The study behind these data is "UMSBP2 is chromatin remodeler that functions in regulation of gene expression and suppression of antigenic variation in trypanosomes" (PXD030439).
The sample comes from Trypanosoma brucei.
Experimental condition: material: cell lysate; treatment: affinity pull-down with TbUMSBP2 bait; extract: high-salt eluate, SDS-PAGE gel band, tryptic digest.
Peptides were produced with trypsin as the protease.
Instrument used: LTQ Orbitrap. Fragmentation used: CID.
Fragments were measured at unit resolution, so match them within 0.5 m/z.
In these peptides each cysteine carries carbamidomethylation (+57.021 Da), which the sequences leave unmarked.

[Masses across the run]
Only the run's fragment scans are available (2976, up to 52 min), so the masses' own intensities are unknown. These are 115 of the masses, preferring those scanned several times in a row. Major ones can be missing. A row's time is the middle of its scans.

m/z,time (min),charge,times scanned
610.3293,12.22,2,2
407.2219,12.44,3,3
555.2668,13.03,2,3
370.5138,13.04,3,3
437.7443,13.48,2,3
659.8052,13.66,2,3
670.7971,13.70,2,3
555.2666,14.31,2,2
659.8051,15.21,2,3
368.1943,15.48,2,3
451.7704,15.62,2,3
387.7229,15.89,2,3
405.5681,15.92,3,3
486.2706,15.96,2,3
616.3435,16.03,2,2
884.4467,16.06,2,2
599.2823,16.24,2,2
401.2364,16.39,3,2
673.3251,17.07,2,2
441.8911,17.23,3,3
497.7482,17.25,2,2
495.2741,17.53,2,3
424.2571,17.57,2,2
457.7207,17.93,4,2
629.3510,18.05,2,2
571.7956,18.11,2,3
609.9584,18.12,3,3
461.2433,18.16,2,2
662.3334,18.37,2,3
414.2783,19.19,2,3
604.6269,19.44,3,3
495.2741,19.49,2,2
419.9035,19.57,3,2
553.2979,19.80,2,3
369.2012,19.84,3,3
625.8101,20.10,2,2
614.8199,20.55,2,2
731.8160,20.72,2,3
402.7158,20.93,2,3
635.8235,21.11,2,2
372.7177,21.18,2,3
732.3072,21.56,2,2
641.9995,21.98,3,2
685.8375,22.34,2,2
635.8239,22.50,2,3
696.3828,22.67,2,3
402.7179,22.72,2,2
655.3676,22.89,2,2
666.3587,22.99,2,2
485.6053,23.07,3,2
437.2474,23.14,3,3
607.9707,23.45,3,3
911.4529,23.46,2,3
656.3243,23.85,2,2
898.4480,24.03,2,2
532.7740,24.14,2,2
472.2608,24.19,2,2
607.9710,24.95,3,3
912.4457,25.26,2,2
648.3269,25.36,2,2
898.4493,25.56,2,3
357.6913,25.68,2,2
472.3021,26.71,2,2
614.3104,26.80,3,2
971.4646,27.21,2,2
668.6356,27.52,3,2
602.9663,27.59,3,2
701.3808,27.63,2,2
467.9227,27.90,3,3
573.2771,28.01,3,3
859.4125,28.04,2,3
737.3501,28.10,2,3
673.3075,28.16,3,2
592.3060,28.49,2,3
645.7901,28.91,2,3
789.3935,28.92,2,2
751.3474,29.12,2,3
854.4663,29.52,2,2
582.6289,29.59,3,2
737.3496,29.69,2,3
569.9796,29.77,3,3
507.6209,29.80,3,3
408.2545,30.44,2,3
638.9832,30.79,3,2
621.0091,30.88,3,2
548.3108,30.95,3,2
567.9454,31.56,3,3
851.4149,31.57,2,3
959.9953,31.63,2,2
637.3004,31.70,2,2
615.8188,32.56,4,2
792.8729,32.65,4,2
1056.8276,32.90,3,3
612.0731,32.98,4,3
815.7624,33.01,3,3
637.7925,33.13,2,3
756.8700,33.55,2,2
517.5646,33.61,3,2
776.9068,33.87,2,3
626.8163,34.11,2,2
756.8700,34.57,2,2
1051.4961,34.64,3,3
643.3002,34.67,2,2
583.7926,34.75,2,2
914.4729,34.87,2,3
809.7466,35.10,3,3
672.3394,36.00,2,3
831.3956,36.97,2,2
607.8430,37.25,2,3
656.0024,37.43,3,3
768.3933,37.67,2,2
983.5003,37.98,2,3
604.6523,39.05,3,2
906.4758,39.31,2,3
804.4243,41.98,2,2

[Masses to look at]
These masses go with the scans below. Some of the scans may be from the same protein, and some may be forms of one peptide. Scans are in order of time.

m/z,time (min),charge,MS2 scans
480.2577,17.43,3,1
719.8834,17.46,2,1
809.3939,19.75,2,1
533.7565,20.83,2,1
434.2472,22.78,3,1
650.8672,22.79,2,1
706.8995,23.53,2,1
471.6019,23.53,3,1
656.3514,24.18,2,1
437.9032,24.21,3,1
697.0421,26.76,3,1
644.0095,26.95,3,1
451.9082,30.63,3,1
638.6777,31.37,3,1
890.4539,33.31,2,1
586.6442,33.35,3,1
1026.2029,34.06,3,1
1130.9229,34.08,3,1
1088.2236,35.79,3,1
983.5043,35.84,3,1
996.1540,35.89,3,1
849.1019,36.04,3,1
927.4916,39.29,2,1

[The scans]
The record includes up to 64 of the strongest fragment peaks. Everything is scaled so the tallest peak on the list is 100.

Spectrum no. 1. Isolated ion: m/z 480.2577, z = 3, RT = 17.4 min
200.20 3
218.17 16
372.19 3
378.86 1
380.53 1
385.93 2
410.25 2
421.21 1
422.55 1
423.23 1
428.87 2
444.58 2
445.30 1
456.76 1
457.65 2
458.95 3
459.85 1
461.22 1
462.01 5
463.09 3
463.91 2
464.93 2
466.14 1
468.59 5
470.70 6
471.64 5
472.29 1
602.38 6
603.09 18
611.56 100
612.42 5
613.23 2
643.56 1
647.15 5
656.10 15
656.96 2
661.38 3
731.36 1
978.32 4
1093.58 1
Potential peptides: {"KSFQESASIKDAK": "almost certain, 99%"}
Matched peaks: 611.56 b11^2 | 218.17 y2 | 656.10 y12^2 | 978.32 b9 | 661.38 y6 | 200.20 y2-18 | 410.25 y8^2

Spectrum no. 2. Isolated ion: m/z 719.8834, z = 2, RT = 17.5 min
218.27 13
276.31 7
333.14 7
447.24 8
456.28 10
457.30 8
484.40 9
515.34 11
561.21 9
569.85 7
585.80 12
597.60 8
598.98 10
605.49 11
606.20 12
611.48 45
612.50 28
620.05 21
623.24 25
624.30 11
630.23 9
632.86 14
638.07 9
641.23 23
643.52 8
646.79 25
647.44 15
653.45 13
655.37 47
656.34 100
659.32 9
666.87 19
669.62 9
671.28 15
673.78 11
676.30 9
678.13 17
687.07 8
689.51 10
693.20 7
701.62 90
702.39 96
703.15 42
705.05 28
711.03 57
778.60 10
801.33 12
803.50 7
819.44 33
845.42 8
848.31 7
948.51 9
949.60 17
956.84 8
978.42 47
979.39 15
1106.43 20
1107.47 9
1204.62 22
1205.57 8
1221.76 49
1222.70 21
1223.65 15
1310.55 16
Same neutral mass as scan 1, at another charge and at about the same time. Shared peaks include that scan's b9, b11^2 and y2.
Potential peptides: {"KSFQESASIKDAK": "almost certain, 99%"}
Matched peaks: 711.03 precursor-18^2 | 1221.76 b11 | 978.42 b9 | 611.48 b11^2 | 819.44 y8 | 646.79 b12^2 or y12-18^2 | 1204.62 b11-17 | 1222.70 b11 iso1 | 620.05 b5 | 1106.43 b10 | 1310.55 y12 | 979.39 b9 iso1 | 218.27 y2 | 801.33 y8-18 | 948.51 y9 | 1107.47 b10 iso1 | 643.52 y6-18 | 848.31 b8-17 | 333.14 y3

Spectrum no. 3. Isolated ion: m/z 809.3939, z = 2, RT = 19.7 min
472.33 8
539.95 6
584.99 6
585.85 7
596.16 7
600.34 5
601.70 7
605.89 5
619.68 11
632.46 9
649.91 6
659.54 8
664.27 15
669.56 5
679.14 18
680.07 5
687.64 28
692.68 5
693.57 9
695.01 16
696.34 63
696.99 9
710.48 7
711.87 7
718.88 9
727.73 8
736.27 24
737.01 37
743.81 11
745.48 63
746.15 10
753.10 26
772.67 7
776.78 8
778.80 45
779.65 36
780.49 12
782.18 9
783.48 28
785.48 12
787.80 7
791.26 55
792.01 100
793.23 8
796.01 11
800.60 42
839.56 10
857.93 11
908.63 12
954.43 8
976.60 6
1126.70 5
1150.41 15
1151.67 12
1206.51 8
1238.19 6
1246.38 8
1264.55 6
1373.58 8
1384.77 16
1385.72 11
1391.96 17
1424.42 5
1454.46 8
Potential peptides: {"IIGQTEDENKSFSK with a sodium ion in place of a proton (+21.982 Da); the site is not settled": "highly likely, 90%"}
Matched peaks: 696.34 y12^2 | 800.60 precursor-18^2 | 687.64 y12-18^2 | 753.10 y13^2 | 1391.96 y12 | 1384.77 b12 | 664.27 b6 | 908.63 b8 | 619.68 b11^2 | 1385.72 b12 iso1 | 839.56 y7 | 954.43 y8 | 1206.51 y10 | 710.48 y6 | 692.68 y6-18

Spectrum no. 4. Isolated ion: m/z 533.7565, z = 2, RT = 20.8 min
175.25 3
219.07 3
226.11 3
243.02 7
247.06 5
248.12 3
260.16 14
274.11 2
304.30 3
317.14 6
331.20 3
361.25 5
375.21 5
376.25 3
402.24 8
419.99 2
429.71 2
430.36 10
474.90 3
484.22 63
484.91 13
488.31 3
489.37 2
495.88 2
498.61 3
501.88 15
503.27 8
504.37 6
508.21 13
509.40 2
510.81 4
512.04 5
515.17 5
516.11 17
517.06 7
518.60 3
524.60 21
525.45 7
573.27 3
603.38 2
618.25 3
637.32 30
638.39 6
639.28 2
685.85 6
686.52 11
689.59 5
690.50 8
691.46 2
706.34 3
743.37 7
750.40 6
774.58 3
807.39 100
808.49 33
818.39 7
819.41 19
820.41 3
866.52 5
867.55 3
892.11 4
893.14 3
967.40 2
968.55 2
Potential peptides: {"VCGLEM[+15.9949]SVR": "almost certain, 99%"}
Matched peaks: 807.39 y7 | 484.22 y8^2 | 808.49 y7 iso1 | 637.32 y5 | 524.60 precursor-18^2 | 260.16 b2 | 508.21 y4 | 430.36 b4 | 402.24 a4 | 750.40 y6 | 638.39 y5 iso1 | 317.14 b3 | 361.25 y3 | 175.25 y1 | 706.34 b6 | 967.40 y8 | 274.11 y2 | 509.40 y4 iso1

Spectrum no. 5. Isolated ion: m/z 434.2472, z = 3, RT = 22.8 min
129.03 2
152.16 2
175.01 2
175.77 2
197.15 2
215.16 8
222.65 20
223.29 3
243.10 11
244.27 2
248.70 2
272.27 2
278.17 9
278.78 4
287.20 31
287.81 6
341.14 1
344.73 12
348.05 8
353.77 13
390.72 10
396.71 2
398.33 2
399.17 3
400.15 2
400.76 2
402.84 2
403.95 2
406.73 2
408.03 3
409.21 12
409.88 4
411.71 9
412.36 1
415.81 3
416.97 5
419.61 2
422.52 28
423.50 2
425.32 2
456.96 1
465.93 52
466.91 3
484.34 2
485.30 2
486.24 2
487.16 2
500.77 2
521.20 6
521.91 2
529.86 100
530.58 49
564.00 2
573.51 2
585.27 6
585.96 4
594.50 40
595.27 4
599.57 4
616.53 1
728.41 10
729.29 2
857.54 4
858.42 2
Potential peptides: {"LEKIEDELRR": "almost certain, 99%"}
Matched peaks: 529.86 y8^2 | 465.93 y7^2 | 594.50 y9^2 | 287.20 y4^2 | 222.65 y3^2 | 353.77 y8^3 | 344.73 y5^2 | 409.21 y6^2 | 243.10 b2 | 728.41 b6 | 390.72 y9-18^3 | 215.16 a2 | 857.54 b7 | 729.29 b6 iso1 | 564.00 b9^2 | 175.01 y1 | 858.42 b7 iso1

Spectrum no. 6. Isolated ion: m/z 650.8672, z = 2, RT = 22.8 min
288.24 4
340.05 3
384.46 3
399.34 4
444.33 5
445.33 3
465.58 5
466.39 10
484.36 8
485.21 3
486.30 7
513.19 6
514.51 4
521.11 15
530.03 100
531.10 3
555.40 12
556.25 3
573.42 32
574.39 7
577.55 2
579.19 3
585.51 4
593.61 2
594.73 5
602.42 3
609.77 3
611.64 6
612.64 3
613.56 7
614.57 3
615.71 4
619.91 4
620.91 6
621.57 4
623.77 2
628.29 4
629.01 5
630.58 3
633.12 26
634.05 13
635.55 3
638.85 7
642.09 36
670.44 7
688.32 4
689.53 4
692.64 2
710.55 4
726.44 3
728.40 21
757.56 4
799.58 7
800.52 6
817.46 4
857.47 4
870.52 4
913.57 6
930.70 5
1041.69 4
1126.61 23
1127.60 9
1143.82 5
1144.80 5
Same neutral mass as scan 5, at another charge and at about the same time. Recurring here: that scan's b6, b7 and y8^2.
Potential peptides: {"LEKIEDELRR": "almost certain, 99%"}
Matched peaks: 530.03 y8^2 | 642.09 precursor-18^2 | 573.42 y4 | 1126.61 b9 | 728.40 b6 | 521.11 y8-18^2 | 555.40 y4-18 | 466.39 b4-18 | 1127.60 b9 iso1 | 484.36 b4 | 574.39 y4 iso1 | 670.44 y5-18 | 913.57 y7-17 | 444.33 y3 | 1041.69 y8-17 | 688.32 y5 | 817.46 y6 | 857.47 b7 | 556.25 y4-18 iso1 | 485.21 b4 iso1

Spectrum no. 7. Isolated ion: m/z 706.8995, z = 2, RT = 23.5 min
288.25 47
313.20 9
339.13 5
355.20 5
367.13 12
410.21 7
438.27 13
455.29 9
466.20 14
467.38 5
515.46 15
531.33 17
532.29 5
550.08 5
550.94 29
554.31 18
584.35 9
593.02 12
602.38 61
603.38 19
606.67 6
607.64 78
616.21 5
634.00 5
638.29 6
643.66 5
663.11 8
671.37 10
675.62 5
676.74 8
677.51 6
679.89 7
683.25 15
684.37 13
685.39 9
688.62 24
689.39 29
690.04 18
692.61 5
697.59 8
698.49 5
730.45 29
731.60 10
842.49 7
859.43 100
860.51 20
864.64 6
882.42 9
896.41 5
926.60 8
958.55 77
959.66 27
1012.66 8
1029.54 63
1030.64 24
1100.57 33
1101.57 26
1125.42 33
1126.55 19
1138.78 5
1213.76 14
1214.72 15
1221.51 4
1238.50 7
Potential peptides: {"AQLAAVEKANEIR": "almost certain, 99%"}
Matched peaks: 859.43 y7 | 607.64 y11^2 | 958.55 y8 | 1029.54 y9 | 602.38 y5 | 288.25 y2 | 1100.57 y10 | 1125.42 b11 | 550.94 y10^2 | 730.45 y6 | 959.66 y8 iso1 | 1101.57 y10 iso1 | 1030.64 y9 iso1 | 860.51 y7 iso1 | 1126.55 b11 iso1 | 603.38 y5 iso1 | 554.31 b6 | 531.33 y4 | 683.25 b7 | 515.46 y9^2 | 1213.76 y11 | 438.27 b5-17 | 367.13 b4-17 | 671.37 y12^2 | 731.60 y6 iso1 | 882.42 b9 | 313.20 b3 | 455.29 b5 | 584.35 y5-18 | 1012.66 y9-17 | 842.49 y7-17 | 864.64 b9-18 | 532.29 y4 iso1

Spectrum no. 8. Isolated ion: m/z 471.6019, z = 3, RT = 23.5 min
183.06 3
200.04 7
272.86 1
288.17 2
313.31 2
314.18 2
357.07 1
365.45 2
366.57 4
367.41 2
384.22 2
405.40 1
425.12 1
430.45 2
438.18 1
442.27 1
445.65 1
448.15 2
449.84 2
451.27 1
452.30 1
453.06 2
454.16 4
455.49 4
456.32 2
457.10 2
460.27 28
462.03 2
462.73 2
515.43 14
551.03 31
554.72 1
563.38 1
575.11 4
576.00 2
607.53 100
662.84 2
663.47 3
Same neutral mass as scan 7, at another charge and at about the same time. Shared peaks include scan 7's b3, y2, y9^2, y10^2 and y11^2.
Potential peptides: {"AQLAAVEKANEIR": "almost certain, 99%"}
Matched peaks: 607.53 y11^2 | 551.03 y10^2 | 515.43 y9^2 | 200.04 b2 | 183.06 b2-17 | 288.17 y2 | 313.31 b3

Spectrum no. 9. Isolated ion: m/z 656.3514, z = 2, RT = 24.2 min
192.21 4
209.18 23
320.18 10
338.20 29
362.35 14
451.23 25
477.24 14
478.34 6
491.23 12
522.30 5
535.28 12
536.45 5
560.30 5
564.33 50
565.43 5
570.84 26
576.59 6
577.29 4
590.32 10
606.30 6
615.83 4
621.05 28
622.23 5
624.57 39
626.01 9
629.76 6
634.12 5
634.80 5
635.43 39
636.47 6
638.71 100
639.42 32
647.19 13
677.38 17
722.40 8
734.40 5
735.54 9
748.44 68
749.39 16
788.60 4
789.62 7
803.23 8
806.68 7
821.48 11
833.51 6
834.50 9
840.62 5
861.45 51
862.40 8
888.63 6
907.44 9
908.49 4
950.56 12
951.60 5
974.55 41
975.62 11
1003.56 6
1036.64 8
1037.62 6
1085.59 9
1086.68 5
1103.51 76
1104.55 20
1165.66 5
Potential peptides: {"AHELLASVEGGTK": "almost certain, 99%"}
Matched peaks: 1103.51 y11 | 748.44 y8 | 861.45 y9 | 564.33 b5 | 974.55 y10 | 635.43 b6 | 338.20 b3 | 621.05 y12^2 | 451.23 b4 | 209.18 b2 | 1104.55 y11 iso1 | 677.38 y7 | 749.39 y8 iso1 | 362.35 y4 | 647.19 precursor-18^2 | 950.56 b9 | 491.23 y5 | 821.48 b8 | 975.62 y10 iso1 | 590.32 y6 | 320.18 b3-18 | 1085.59 y11-18 | 862.40 y9 iso1 | 722.40 b7 | 636.47 b6 iso1 | 1165.66 b12 | 565.43 b5 iso1 | 951.60 b9 iso1

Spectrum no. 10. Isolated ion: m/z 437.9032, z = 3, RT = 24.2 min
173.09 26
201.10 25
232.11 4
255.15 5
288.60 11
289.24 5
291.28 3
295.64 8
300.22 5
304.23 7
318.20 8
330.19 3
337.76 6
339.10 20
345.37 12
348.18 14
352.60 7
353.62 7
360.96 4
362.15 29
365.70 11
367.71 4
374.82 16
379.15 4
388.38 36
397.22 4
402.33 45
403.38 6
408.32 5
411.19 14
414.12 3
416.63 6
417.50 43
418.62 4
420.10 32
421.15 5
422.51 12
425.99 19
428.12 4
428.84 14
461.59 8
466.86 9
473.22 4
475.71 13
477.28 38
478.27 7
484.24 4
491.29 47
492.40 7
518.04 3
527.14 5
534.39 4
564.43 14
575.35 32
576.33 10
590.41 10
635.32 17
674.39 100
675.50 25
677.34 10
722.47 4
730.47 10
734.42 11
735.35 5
Same neutral mass as scan 9, at another charge and at about the same time. Shared peaks include that scan's b5, b6, b7, y4, y5, y6 and y7.
Potential peptides: {"AHELLASVEGGTK": "almost certain, 99%"}
Matched peaks: 491.29 y5 | 402.33 b8-18^2 | 362.15 y4 | 339.10 y7^2 | 635.32 b6 | 374.82 y8^2 | 411.19 b8^2 | 564.43 b5 | 475.71 b9^2 | 677.34 y7 | 590.41 y6 | 466.86 b9-18^2 | 318.20 b6^2 | 295.64 y6^2 | 492.40 y5 iso1 | 722.47 b7 | 473.22 y5-18

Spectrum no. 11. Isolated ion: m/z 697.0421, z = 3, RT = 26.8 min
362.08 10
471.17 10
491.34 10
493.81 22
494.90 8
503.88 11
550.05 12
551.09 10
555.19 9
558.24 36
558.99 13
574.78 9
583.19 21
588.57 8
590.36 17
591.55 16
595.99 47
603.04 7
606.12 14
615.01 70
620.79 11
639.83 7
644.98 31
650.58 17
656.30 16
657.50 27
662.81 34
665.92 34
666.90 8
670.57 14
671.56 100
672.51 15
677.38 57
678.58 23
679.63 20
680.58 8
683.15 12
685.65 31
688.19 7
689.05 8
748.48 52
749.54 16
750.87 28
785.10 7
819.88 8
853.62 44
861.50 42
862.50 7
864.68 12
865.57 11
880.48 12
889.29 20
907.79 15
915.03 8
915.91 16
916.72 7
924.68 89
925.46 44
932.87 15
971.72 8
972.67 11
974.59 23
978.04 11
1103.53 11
Against scan 9, this peptide measures about 777.42 Da heavier. Shared peaks include that scan's y5, y6, y7, y8, y9, y10 and y12^2.
Potential peptides: {"LQAAHEKAHELLASVEGGTK": "almost certain, 99%"}
Matched peaks: 671.56 b12^2 | 924.68 y18^2 | 615.01 b11^2 | 677.38 y7 | 748.48 y8 | 595.99 b17^3 | 853.62 y16^2 | 861.50 y9 | 558.24 b10^2 | 974.59 y10 | 493.81 b9^2 | 889.29 y17^2 | 590.36 y6 | 749.54 y8 iso1 | 656.30 y13^2 | 864.68 b16^2 | 620.79 y12^2 | 491.34 y5 | 862.50 y9 iso1 | 785.10 y15^2

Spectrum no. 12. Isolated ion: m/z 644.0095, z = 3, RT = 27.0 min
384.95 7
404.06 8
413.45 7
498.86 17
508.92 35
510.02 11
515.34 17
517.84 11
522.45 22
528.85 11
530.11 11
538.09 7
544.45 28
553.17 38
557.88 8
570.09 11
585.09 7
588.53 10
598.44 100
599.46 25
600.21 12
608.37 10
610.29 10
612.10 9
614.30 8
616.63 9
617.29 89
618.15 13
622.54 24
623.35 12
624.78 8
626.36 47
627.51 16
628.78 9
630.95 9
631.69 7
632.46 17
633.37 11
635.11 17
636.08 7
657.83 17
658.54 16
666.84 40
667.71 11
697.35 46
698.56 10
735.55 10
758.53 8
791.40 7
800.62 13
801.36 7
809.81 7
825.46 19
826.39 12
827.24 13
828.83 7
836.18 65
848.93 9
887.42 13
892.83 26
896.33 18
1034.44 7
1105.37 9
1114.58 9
Potential peptides: {"RSQLDASEM[+15.9949]AQVPVAALK": "almost certain, 99%"}
Matched peaks: 598.44 y6 | 617.29 b11^2 | 836.18 b16^2 | 697.35 y7 | 666.84 b12^2 | 553.17 b10^2 | 508.92 b9-18^2 | 599.46 y6 iso1 | 522.45 y10^2 | 825.46 y8 | 896.33 y9 | 800.62 b15^2 | 887.42 b8 or y17^2 | 826.39 y8 iso1 | 517.84 b9^2 | 608.37 b11-18^2 | 1105.37 b10 | 758.53 b7 | 791.40 b15-18^2 | 1034.44 b9 | 413.45 y8^2

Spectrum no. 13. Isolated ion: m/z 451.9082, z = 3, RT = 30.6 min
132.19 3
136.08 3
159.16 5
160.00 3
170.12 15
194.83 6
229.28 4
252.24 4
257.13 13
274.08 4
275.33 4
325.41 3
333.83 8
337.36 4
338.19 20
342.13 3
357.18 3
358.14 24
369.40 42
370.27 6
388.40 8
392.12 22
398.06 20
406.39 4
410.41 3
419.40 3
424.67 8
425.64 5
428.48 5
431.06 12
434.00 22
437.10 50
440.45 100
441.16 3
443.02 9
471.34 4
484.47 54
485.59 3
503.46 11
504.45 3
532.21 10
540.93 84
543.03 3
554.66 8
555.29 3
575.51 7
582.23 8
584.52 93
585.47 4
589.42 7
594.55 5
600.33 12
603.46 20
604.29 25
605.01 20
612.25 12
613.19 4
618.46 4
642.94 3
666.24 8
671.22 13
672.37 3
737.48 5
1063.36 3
Potential peptides: {"WSLTEAYDIKK": "almost certain, 99%"}
Matched peaks: 584.52 y10^2 | 540.93 y9^2 | 484.47 y8^2 | 369.40 y6^2 | 604.29 b10^2 | 434.00 y7^2 | 257.13 y2-18 or b2-17 | 503.46 y4 | 424.67 y7-18^2 | 333.83 y5^2 | 666.24 y5 | 388.40 y3 | 737.48 y6 | 252.24 y4^2 | 274.08 b2 | 136.08 Imm-Y | 504.45 y4 iso1

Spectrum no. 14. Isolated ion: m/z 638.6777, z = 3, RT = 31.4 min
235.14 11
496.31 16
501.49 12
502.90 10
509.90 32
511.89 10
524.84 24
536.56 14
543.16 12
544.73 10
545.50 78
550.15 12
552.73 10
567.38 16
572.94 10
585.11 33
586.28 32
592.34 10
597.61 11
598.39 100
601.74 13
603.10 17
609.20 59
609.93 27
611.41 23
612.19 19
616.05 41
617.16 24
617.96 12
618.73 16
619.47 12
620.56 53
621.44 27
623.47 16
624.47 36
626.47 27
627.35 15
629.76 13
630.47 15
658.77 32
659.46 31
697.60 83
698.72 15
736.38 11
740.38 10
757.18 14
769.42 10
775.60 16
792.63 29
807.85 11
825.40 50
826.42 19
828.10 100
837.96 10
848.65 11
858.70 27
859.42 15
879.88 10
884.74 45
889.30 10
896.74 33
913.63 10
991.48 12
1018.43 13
Against scan 12, the neutral mass is about 16.00 Da lighter. The peaks in common include that scan's y6, y7, y8 and y9. Shifted by that mass, divided by the ion's charge: scan 12's b9 to 1018.43, b9^2 to 509.90, b10^2 to 545.50, b11^2 to 609.20, b12^2 to 658.77.
Potential peptides: {"RSQLDASEMAQVPVAALK": "almost certain, 99%"}
Matched peaks: 598.39 y6 | 828.10 b16^2 | 697.60 y7 | 545.50 b10^2 | 609.20 b11^2 | 825.40 y8 | 884.74 b17^2 | 896.74 y9 | 509.90 b9^2 | 658.77 b12^2 | 792.63 b15^2 | 826.42 y8 iso1 | 698.72 y7 iso1 | 757.18 b14^2 | 1018.43 b9 | 501.49 y5 | 879.88 y17^2 | 740.38 b7-18

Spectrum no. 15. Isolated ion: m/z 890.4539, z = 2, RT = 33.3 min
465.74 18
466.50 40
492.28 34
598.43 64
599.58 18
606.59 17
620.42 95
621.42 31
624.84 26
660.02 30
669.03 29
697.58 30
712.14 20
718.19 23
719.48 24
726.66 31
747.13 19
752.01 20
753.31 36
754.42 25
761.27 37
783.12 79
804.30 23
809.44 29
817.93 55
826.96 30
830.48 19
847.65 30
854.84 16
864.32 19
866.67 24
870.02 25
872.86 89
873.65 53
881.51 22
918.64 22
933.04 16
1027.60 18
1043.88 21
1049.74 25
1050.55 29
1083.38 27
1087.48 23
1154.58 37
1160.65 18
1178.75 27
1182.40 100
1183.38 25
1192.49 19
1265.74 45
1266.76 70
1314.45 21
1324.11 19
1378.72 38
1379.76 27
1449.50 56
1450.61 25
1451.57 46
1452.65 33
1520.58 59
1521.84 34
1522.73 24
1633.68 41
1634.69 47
Potential peptides: unidentified

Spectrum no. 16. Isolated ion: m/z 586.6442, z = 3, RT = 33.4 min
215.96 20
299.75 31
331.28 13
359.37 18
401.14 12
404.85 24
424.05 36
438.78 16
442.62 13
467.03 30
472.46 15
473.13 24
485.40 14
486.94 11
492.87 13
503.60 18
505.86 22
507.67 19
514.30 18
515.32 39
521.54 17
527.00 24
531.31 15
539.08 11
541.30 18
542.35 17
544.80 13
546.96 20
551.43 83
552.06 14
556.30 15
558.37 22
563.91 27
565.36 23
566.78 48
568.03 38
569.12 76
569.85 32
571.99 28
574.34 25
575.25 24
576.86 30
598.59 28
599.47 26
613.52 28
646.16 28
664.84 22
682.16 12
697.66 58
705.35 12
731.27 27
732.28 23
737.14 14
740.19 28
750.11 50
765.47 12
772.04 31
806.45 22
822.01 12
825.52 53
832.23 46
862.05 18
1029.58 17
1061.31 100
Relative to scan 14, this peptide measures about 156.10 Da lighter. The peaks in common include that scan's y6, y7 and y8. Moved by the same mass, divided by the ion's charge: scan 14's b10^2 to 467.03 (b9^2 here), b11^2 to 531.31 (b10^2 here), b16^2 to 750.11 (b15^2 here), b17^2 to 806.45 (b16^2 here).
Potential peptides: {"SQLDASEMAQVPVAALK": "almost certain, 99%"}
Matched peaks: 1061.31 b10 | 697.66 y7 | 825.52 y8 | 750.11 b15^2 | 515.32 b5 | 772.04 y15^2 | 299.75 y6^2 | 467.03 b9^2 | 598.59 y6 | 571.99 b11-18^2 | 731.27 b7 | 806.45 b16^2 | 215.96 b2 | 514.30 y10^2 | 531.31 b10^2 | 331.28 y3

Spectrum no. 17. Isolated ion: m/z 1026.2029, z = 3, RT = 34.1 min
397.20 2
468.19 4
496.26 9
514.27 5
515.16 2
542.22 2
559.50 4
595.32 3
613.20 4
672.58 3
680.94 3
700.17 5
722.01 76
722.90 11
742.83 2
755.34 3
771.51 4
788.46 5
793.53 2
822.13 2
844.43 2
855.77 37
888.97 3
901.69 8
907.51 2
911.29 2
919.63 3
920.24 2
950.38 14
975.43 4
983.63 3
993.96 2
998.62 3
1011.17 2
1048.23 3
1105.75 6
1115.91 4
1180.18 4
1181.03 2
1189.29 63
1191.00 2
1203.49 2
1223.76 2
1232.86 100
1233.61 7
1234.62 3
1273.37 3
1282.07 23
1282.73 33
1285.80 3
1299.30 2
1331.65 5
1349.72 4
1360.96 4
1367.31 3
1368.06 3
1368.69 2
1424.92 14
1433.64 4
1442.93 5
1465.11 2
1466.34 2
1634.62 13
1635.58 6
Potential peptides: {"EVEGVVSPADQQQPAVPEVTDITLEAARK": "almost certain, 99%"}
Matched peaks: 1232.86 y23^2 | 722.01 y13^2 | 1189.29 y22^2 | 855.77 y16^2 | 1282.07 y24^2 | 1424.92 y27^2 | 950.38 y27^3 | 1634.62 b16 | 496.26 b5-18 | 901.69 y8 | 1635.58 b16 iso1 | 1442.93 y13 | 514.27 b5 | 788.46 y7 | 1331.65 y25^2 | 700.17 b7 | 559.50 y10^2 | 613.20 b6 | 1349.72 b13-18 | 595.32 b6-18 | 919.63 y17^2 | 998.62 y9-18 | 515.16 b5 iso1

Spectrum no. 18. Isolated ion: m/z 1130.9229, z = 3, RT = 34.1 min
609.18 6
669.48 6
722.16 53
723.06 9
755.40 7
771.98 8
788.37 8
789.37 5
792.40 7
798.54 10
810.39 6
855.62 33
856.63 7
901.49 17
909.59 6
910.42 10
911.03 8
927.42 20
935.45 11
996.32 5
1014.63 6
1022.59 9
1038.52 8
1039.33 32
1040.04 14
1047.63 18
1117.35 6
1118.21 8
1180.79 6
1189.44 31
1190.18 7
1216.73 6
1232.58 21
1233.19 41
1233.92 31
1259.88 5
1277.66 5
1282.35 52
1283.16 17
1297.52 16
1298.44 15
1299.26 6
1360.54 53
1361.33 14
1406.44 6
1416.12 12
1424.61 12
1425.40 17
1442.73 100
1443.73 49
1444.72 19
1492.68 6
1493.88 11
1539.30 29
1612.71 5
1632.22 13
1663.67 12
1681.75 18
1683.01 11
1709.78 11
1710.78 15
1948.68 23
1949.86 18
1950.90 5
Relative to scan 17, this peptide measures about 314.16 Da heavier. Recurring here: scan 17's y8, y13, y13^2, y16^2, y22^2, y23^2, y24^2 and y27^2. Moved by the same mass: that scan's b6 to 927.42 (b9 here).
Potential peptides: {"[+42.0106]-SGKEVEGVVSPADQQQPAVPEVTDITLEAARK": "highly likely, 90%"}
Matched peaks: 1442.73 y13 | 1360.54 y26^2 | 722.16 y13^2 | 1282.35 y24^2 | 1443.73 y13 iso1 | 855.62 y16^2 | 1189.44 y22^2 | 1232.58 y23^2 | 927.42 b9 | 1047.63 y19^2 | 1681.75 b16 | 901.49 y8 | 1297.52 b13 | 1298.44 b13 iso1 | 1424.61 y27^2 | 1416.12 y27-17^2 or y27-18^2 | 1663.67 b16-18 | 1709.78 y16 | 910.42 b9-17 or y17-18^2 | 1038.52 y19-18^2 | 788.37 y7 | 810.39 b8-18 | 1216.73 y11 | 669.48 y6-18 | 789.37 y7 iso1 | 1612.71 y15

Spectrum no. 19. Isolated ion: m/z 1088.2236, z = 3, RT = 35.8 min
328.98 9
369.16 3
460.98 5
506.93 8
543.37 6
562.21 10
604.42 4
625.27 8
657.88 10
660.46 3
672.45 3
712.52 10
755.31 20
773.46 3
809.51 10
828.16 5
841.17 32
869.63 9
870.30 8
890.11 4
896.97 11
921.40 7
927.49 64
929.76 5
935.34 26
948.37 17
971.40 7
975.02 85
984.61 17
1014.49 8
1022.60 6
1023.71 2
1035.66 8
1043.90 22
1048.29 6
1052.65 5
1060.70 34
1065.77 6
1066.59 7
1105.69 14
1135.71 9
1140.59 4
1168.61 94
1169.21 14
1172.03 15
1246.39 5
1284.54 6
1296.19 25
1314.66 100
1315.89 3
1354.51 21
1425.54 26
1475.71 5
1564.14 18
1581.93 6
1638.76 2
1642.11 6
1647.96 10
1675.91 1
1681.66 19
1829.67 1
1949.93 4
Relative to scan 18, the neutral mass is about 128.10 Da lighter. Shared peaks include that scan's b9 and b16. Shifted by that mass, divided by the ion's charge: that scan's y7 to 660.46 (y6 here), y8 to 773.46 (y7 here), y13 to 1314.66 (y12 here), y13^2 to 657.88 (y12^2 here), y16 to 1581.93 (y15 here).
Potential peptides: {"[+42.0106]-SGKEVEGVVSPADQQQPAVPEVTDITLEAAR": "highly likely, 90%"}
Matched peaks: 1314.66 y12 | 1168.61 y22^2 | 975.02 b19^2 | 927.49 b9 | 841.17 b16^2 | 1425.54 b14 | 1296.19 y25^2 | 755.31 y7-18 | 1681.66 b16 | 657.88 y12^2 | 870.30 y8-18 | 1014.49 b10 | 971.40 y9-18 | 1581.93 y15 | 543.37 b5 | 828.16 b8 | 890.11 b17^2 | 773.46 y7 | 660.46 y6 | 672.45 b6

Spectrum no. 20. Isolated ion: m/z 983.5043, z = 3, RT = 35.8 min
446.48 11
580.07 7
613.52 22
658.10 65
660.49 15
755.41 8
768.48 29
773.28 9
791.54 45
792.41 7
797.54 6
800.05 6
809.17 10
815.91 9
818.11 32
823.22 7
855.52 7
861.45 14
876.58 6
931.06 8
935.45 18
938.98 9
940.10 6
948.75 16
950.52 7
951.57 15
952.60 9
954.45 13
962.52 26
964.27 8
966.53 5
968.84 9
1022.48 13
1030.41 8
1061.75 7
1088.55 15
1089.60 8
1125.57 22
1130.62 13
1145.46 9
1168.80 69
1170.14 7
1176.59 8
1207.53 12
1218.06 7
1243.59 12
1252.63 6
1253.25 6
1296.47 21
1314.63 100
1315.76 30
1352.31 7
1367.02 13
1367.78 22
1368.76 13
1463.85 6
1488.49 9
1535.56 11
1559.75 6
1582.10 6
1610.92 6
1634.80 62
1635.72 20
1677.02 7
Compared with scan 17, the neutral mass is about 128.10 Da lighter. The peaks in common include that scan's b6 and b16. Moved by the same mass, divided by the ion's charge: scan 17's y7 to 660.49 (y6 here), y8 to 773.28 (y7 here), y13 to 1314.63 (y12 here), y13^2 to 658.10 (y12^2 here), y16^2 to 791.54 (y15^2 here).
Potential peptides: {"EVEGVVSPADQQQPAVPEVTDITLEAAR": "highly likely, 90%"}
Matched peaks: 1314.63 y12 | 1168.80 y22^2 | 658.10 y12^2 | 1634.80 b16 | 791.54 y15^2 | 818.11 b16^2 | 1315.76 y12 iso1 | 768.48 b15^2 | 1125.57 y21^2 | 1367.78 b13 | 613.52 b6 | 1296.47 y25^2 | 1635.72 b16 iso1 | 660.49 y6 | 1088.55 y10 or b21^2 | 1368.76 b13 iso1 | 1535.56 b15 | 446.48 y4 | 809.17 b16-18^2 | 1145.46 b22^2 | 773.28 y7 | 931.06 b18^2 | 755.41 y7-18 | 855.52 y16^2 | 1218.06 y23^2 | 797.54 b8 | 1582.10 y15

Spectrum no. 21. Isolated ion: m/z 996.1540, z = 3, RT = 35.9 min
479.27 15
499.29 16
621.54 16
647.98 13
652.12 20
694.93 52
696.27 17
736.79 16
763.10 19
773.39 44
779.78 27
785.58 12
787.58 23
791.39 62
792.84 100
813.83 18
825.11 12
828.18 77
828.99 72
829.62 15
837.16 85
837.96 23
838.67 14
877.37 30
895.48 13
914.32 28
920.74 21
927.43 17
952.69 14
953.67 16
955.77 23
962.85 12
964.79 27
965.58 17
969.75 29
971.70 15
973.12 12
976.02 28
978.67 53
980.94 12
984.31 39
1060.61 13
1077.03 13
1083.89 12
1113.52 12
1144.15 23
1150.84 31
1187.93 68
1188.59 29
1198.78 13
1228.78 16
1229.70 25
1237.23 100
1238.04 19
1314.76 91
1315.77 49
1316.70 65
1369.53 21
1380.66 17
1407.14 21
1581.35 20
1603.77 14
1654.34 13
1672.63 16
Potential peptides: {"EVEGVVSPADQQQPAVPEVTDITLEAAR + a calcium ion in place of two protons (+37.947 Da) (site open)": "about even, 40%"}
Matched peaks: 1237.23 y23^2 | 1314.76 y12 | 837.16 b16^2 | 828.18 b16-18^2 | 1187.93 y22^2 | 791.39 y15^2 | 1315.77 y12 iso1 | 773.39 y7 | 1144.15 y21^2 | 787.58 b15^2 | 1407.14 b27^2 | 1672.63 b16

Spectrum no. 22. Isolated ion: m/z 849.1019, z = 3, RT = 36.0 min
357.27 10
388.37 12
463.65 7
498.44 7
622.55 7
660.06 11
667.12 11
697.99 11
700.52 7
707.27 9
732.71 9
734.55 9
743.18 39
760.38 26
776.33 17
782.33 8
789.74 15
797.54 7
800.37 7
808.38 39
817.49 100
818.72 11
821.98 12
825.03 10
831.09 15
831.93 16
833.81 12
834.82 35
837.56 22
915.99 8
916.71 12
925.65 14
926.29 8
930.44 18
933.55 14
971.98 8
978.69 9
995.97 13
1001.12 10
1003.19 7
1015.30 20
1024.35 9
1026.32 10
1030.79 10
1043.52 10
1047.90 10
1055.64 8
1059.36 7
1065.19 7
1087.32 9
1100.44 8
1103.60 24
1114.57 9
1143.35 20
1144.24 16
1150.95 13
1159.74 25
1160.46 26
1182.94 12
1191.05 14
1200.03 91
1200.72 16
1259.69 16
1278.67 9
Potential peptides: {"NIEDTM[+15.9949]NVAVVQTALLGNEEQIK": "almost certain, 99%"}
Matched peaks: 817.49 y7 | 1200.03 b22^2 | 808.38 b15^2 | 743.18 b14-18^2 | 760.38 y6 | 1159.74 y21^2 | 1103.60 b10 | 1015.30 b19^2 | 930.44 y8 | 933.55 b8 | 388.37 y3 | 1043.52 y9 | 357.27 b3 | 1114.57 y10 | 800.37 y7-17

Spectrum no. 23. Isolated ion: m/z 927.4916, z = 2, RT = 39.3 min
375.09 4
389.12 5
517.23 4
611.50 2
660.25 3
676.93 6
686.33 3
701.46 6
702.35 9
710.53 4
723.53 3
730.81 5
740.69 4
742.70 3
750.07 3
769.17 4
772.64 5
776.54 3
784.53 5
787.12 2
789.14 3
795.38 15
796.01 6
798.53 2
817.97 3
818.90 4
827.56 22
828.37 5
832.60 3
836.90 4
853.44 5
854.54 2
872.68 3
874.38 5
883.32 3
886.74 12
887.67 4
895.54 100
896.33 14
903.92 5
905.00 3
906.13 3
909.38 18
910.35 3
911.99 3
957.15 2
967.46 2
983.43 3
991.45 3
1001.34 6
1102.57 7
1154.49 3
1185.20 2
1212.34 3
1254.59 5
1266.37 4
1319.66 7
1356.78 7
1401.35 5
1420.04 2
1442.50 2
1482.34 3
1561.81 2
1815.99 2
Potential peptides: {"TVSFTGM[+15.9949]IDNAIAKLEK": "almost certain, 99%"}
Matched peaks: 827.56 y15^2 | 886.74 y8 | 1319.66 b13-18 | 701.46 y6 | 389.12 y3 | 772.64 y7 | 853.44 b8 | 710.53 y13^2 | 887.67 y8 iso1 | 517.23 y4 | 983.43 y9-18 | 854.54 b8 iso1 | 1561.81 b15-17

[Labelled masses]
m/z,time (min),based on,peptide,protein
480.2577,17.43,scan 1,KSFQESASIKDAK,PFRA
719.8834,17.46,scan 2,KSFQESASIKDAK,PFRA
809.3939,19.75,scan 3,"IIGQTEDENKSFSK plus a sodium ion in place of a proton (+21.982 Da), site not determined",PFRA
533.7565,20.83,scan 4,VCGLEM[+15.9949]SVR,PFRA
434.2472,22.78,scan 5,LEKIEDELRR,PFRA
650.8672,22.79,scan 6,LEKIEDELRR,PFRA
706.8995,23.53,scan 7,AQLAAVEKANEIR,PFRA
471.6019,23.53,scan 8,AQLAAVEKANEIR,PFRA
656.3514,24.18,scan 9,AHELLASVEGGTK,PFRA
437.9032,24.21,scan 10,AHELLASVEGGTK,PFRA
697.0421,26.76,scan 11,LQAAHEKAHELLASVEGGTK,PFRA
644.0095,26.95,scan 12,RSQLDASEM[+15.9949]AQVPVAALK,PFRA
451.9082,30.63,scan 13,WSLTEAYDIKK,PFRA
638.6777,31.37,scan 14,RSQLDASEMAQVPVAALK,PFRA
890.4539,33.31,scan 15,unassigned,-
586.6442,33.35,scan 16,SQLDASEMAQVPVAALK,PFRA
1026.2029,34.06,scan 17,EVEGVVSPADQQQPAVPEVTDITLEAARK,PFRA
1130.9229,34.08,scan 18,[+42.0106]-SGKEVEGVVSPADQQQPAVPEVTDITLEAARK,PFRA
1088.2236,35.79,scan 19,[+42.0106]-SGKEVEGVVSPADQQQPAVPEVTDITLEAAR,PFRA
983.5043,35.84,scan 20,EVEGVVSPADQQQPAVPEVTDITLEAAR,PFRA
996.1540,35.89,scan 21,EVEGVVSPADQQQPAVPEVTDITLEAAR + a calcium ion in place of two protons (+37.947 Da) (site open) (only a guess),"PFRA, if the peptide is right"
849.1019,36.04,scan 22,NIEDTM[+15.9949]NVAVVQTALLGNEEQIK,PFRA
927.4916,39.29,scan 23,TVSFTGM[+15.9949]IDNAIAKLEK,PFRA

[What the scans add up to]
- Scans 1, 2, 3, 4, 5, 6, 7, 8, 9, 10, 11, 12, 13, 14, 16, 17, 18, 19, 20, 22 and 23: 16 peptides of 69 kDa paraflagellar rod protein (PFRA, P22225). These scans cover residues 2-33, 68-98, 102-110, 143-219, 255-268 and 275-287 of its 600 residues. Scan 21 may belong here too.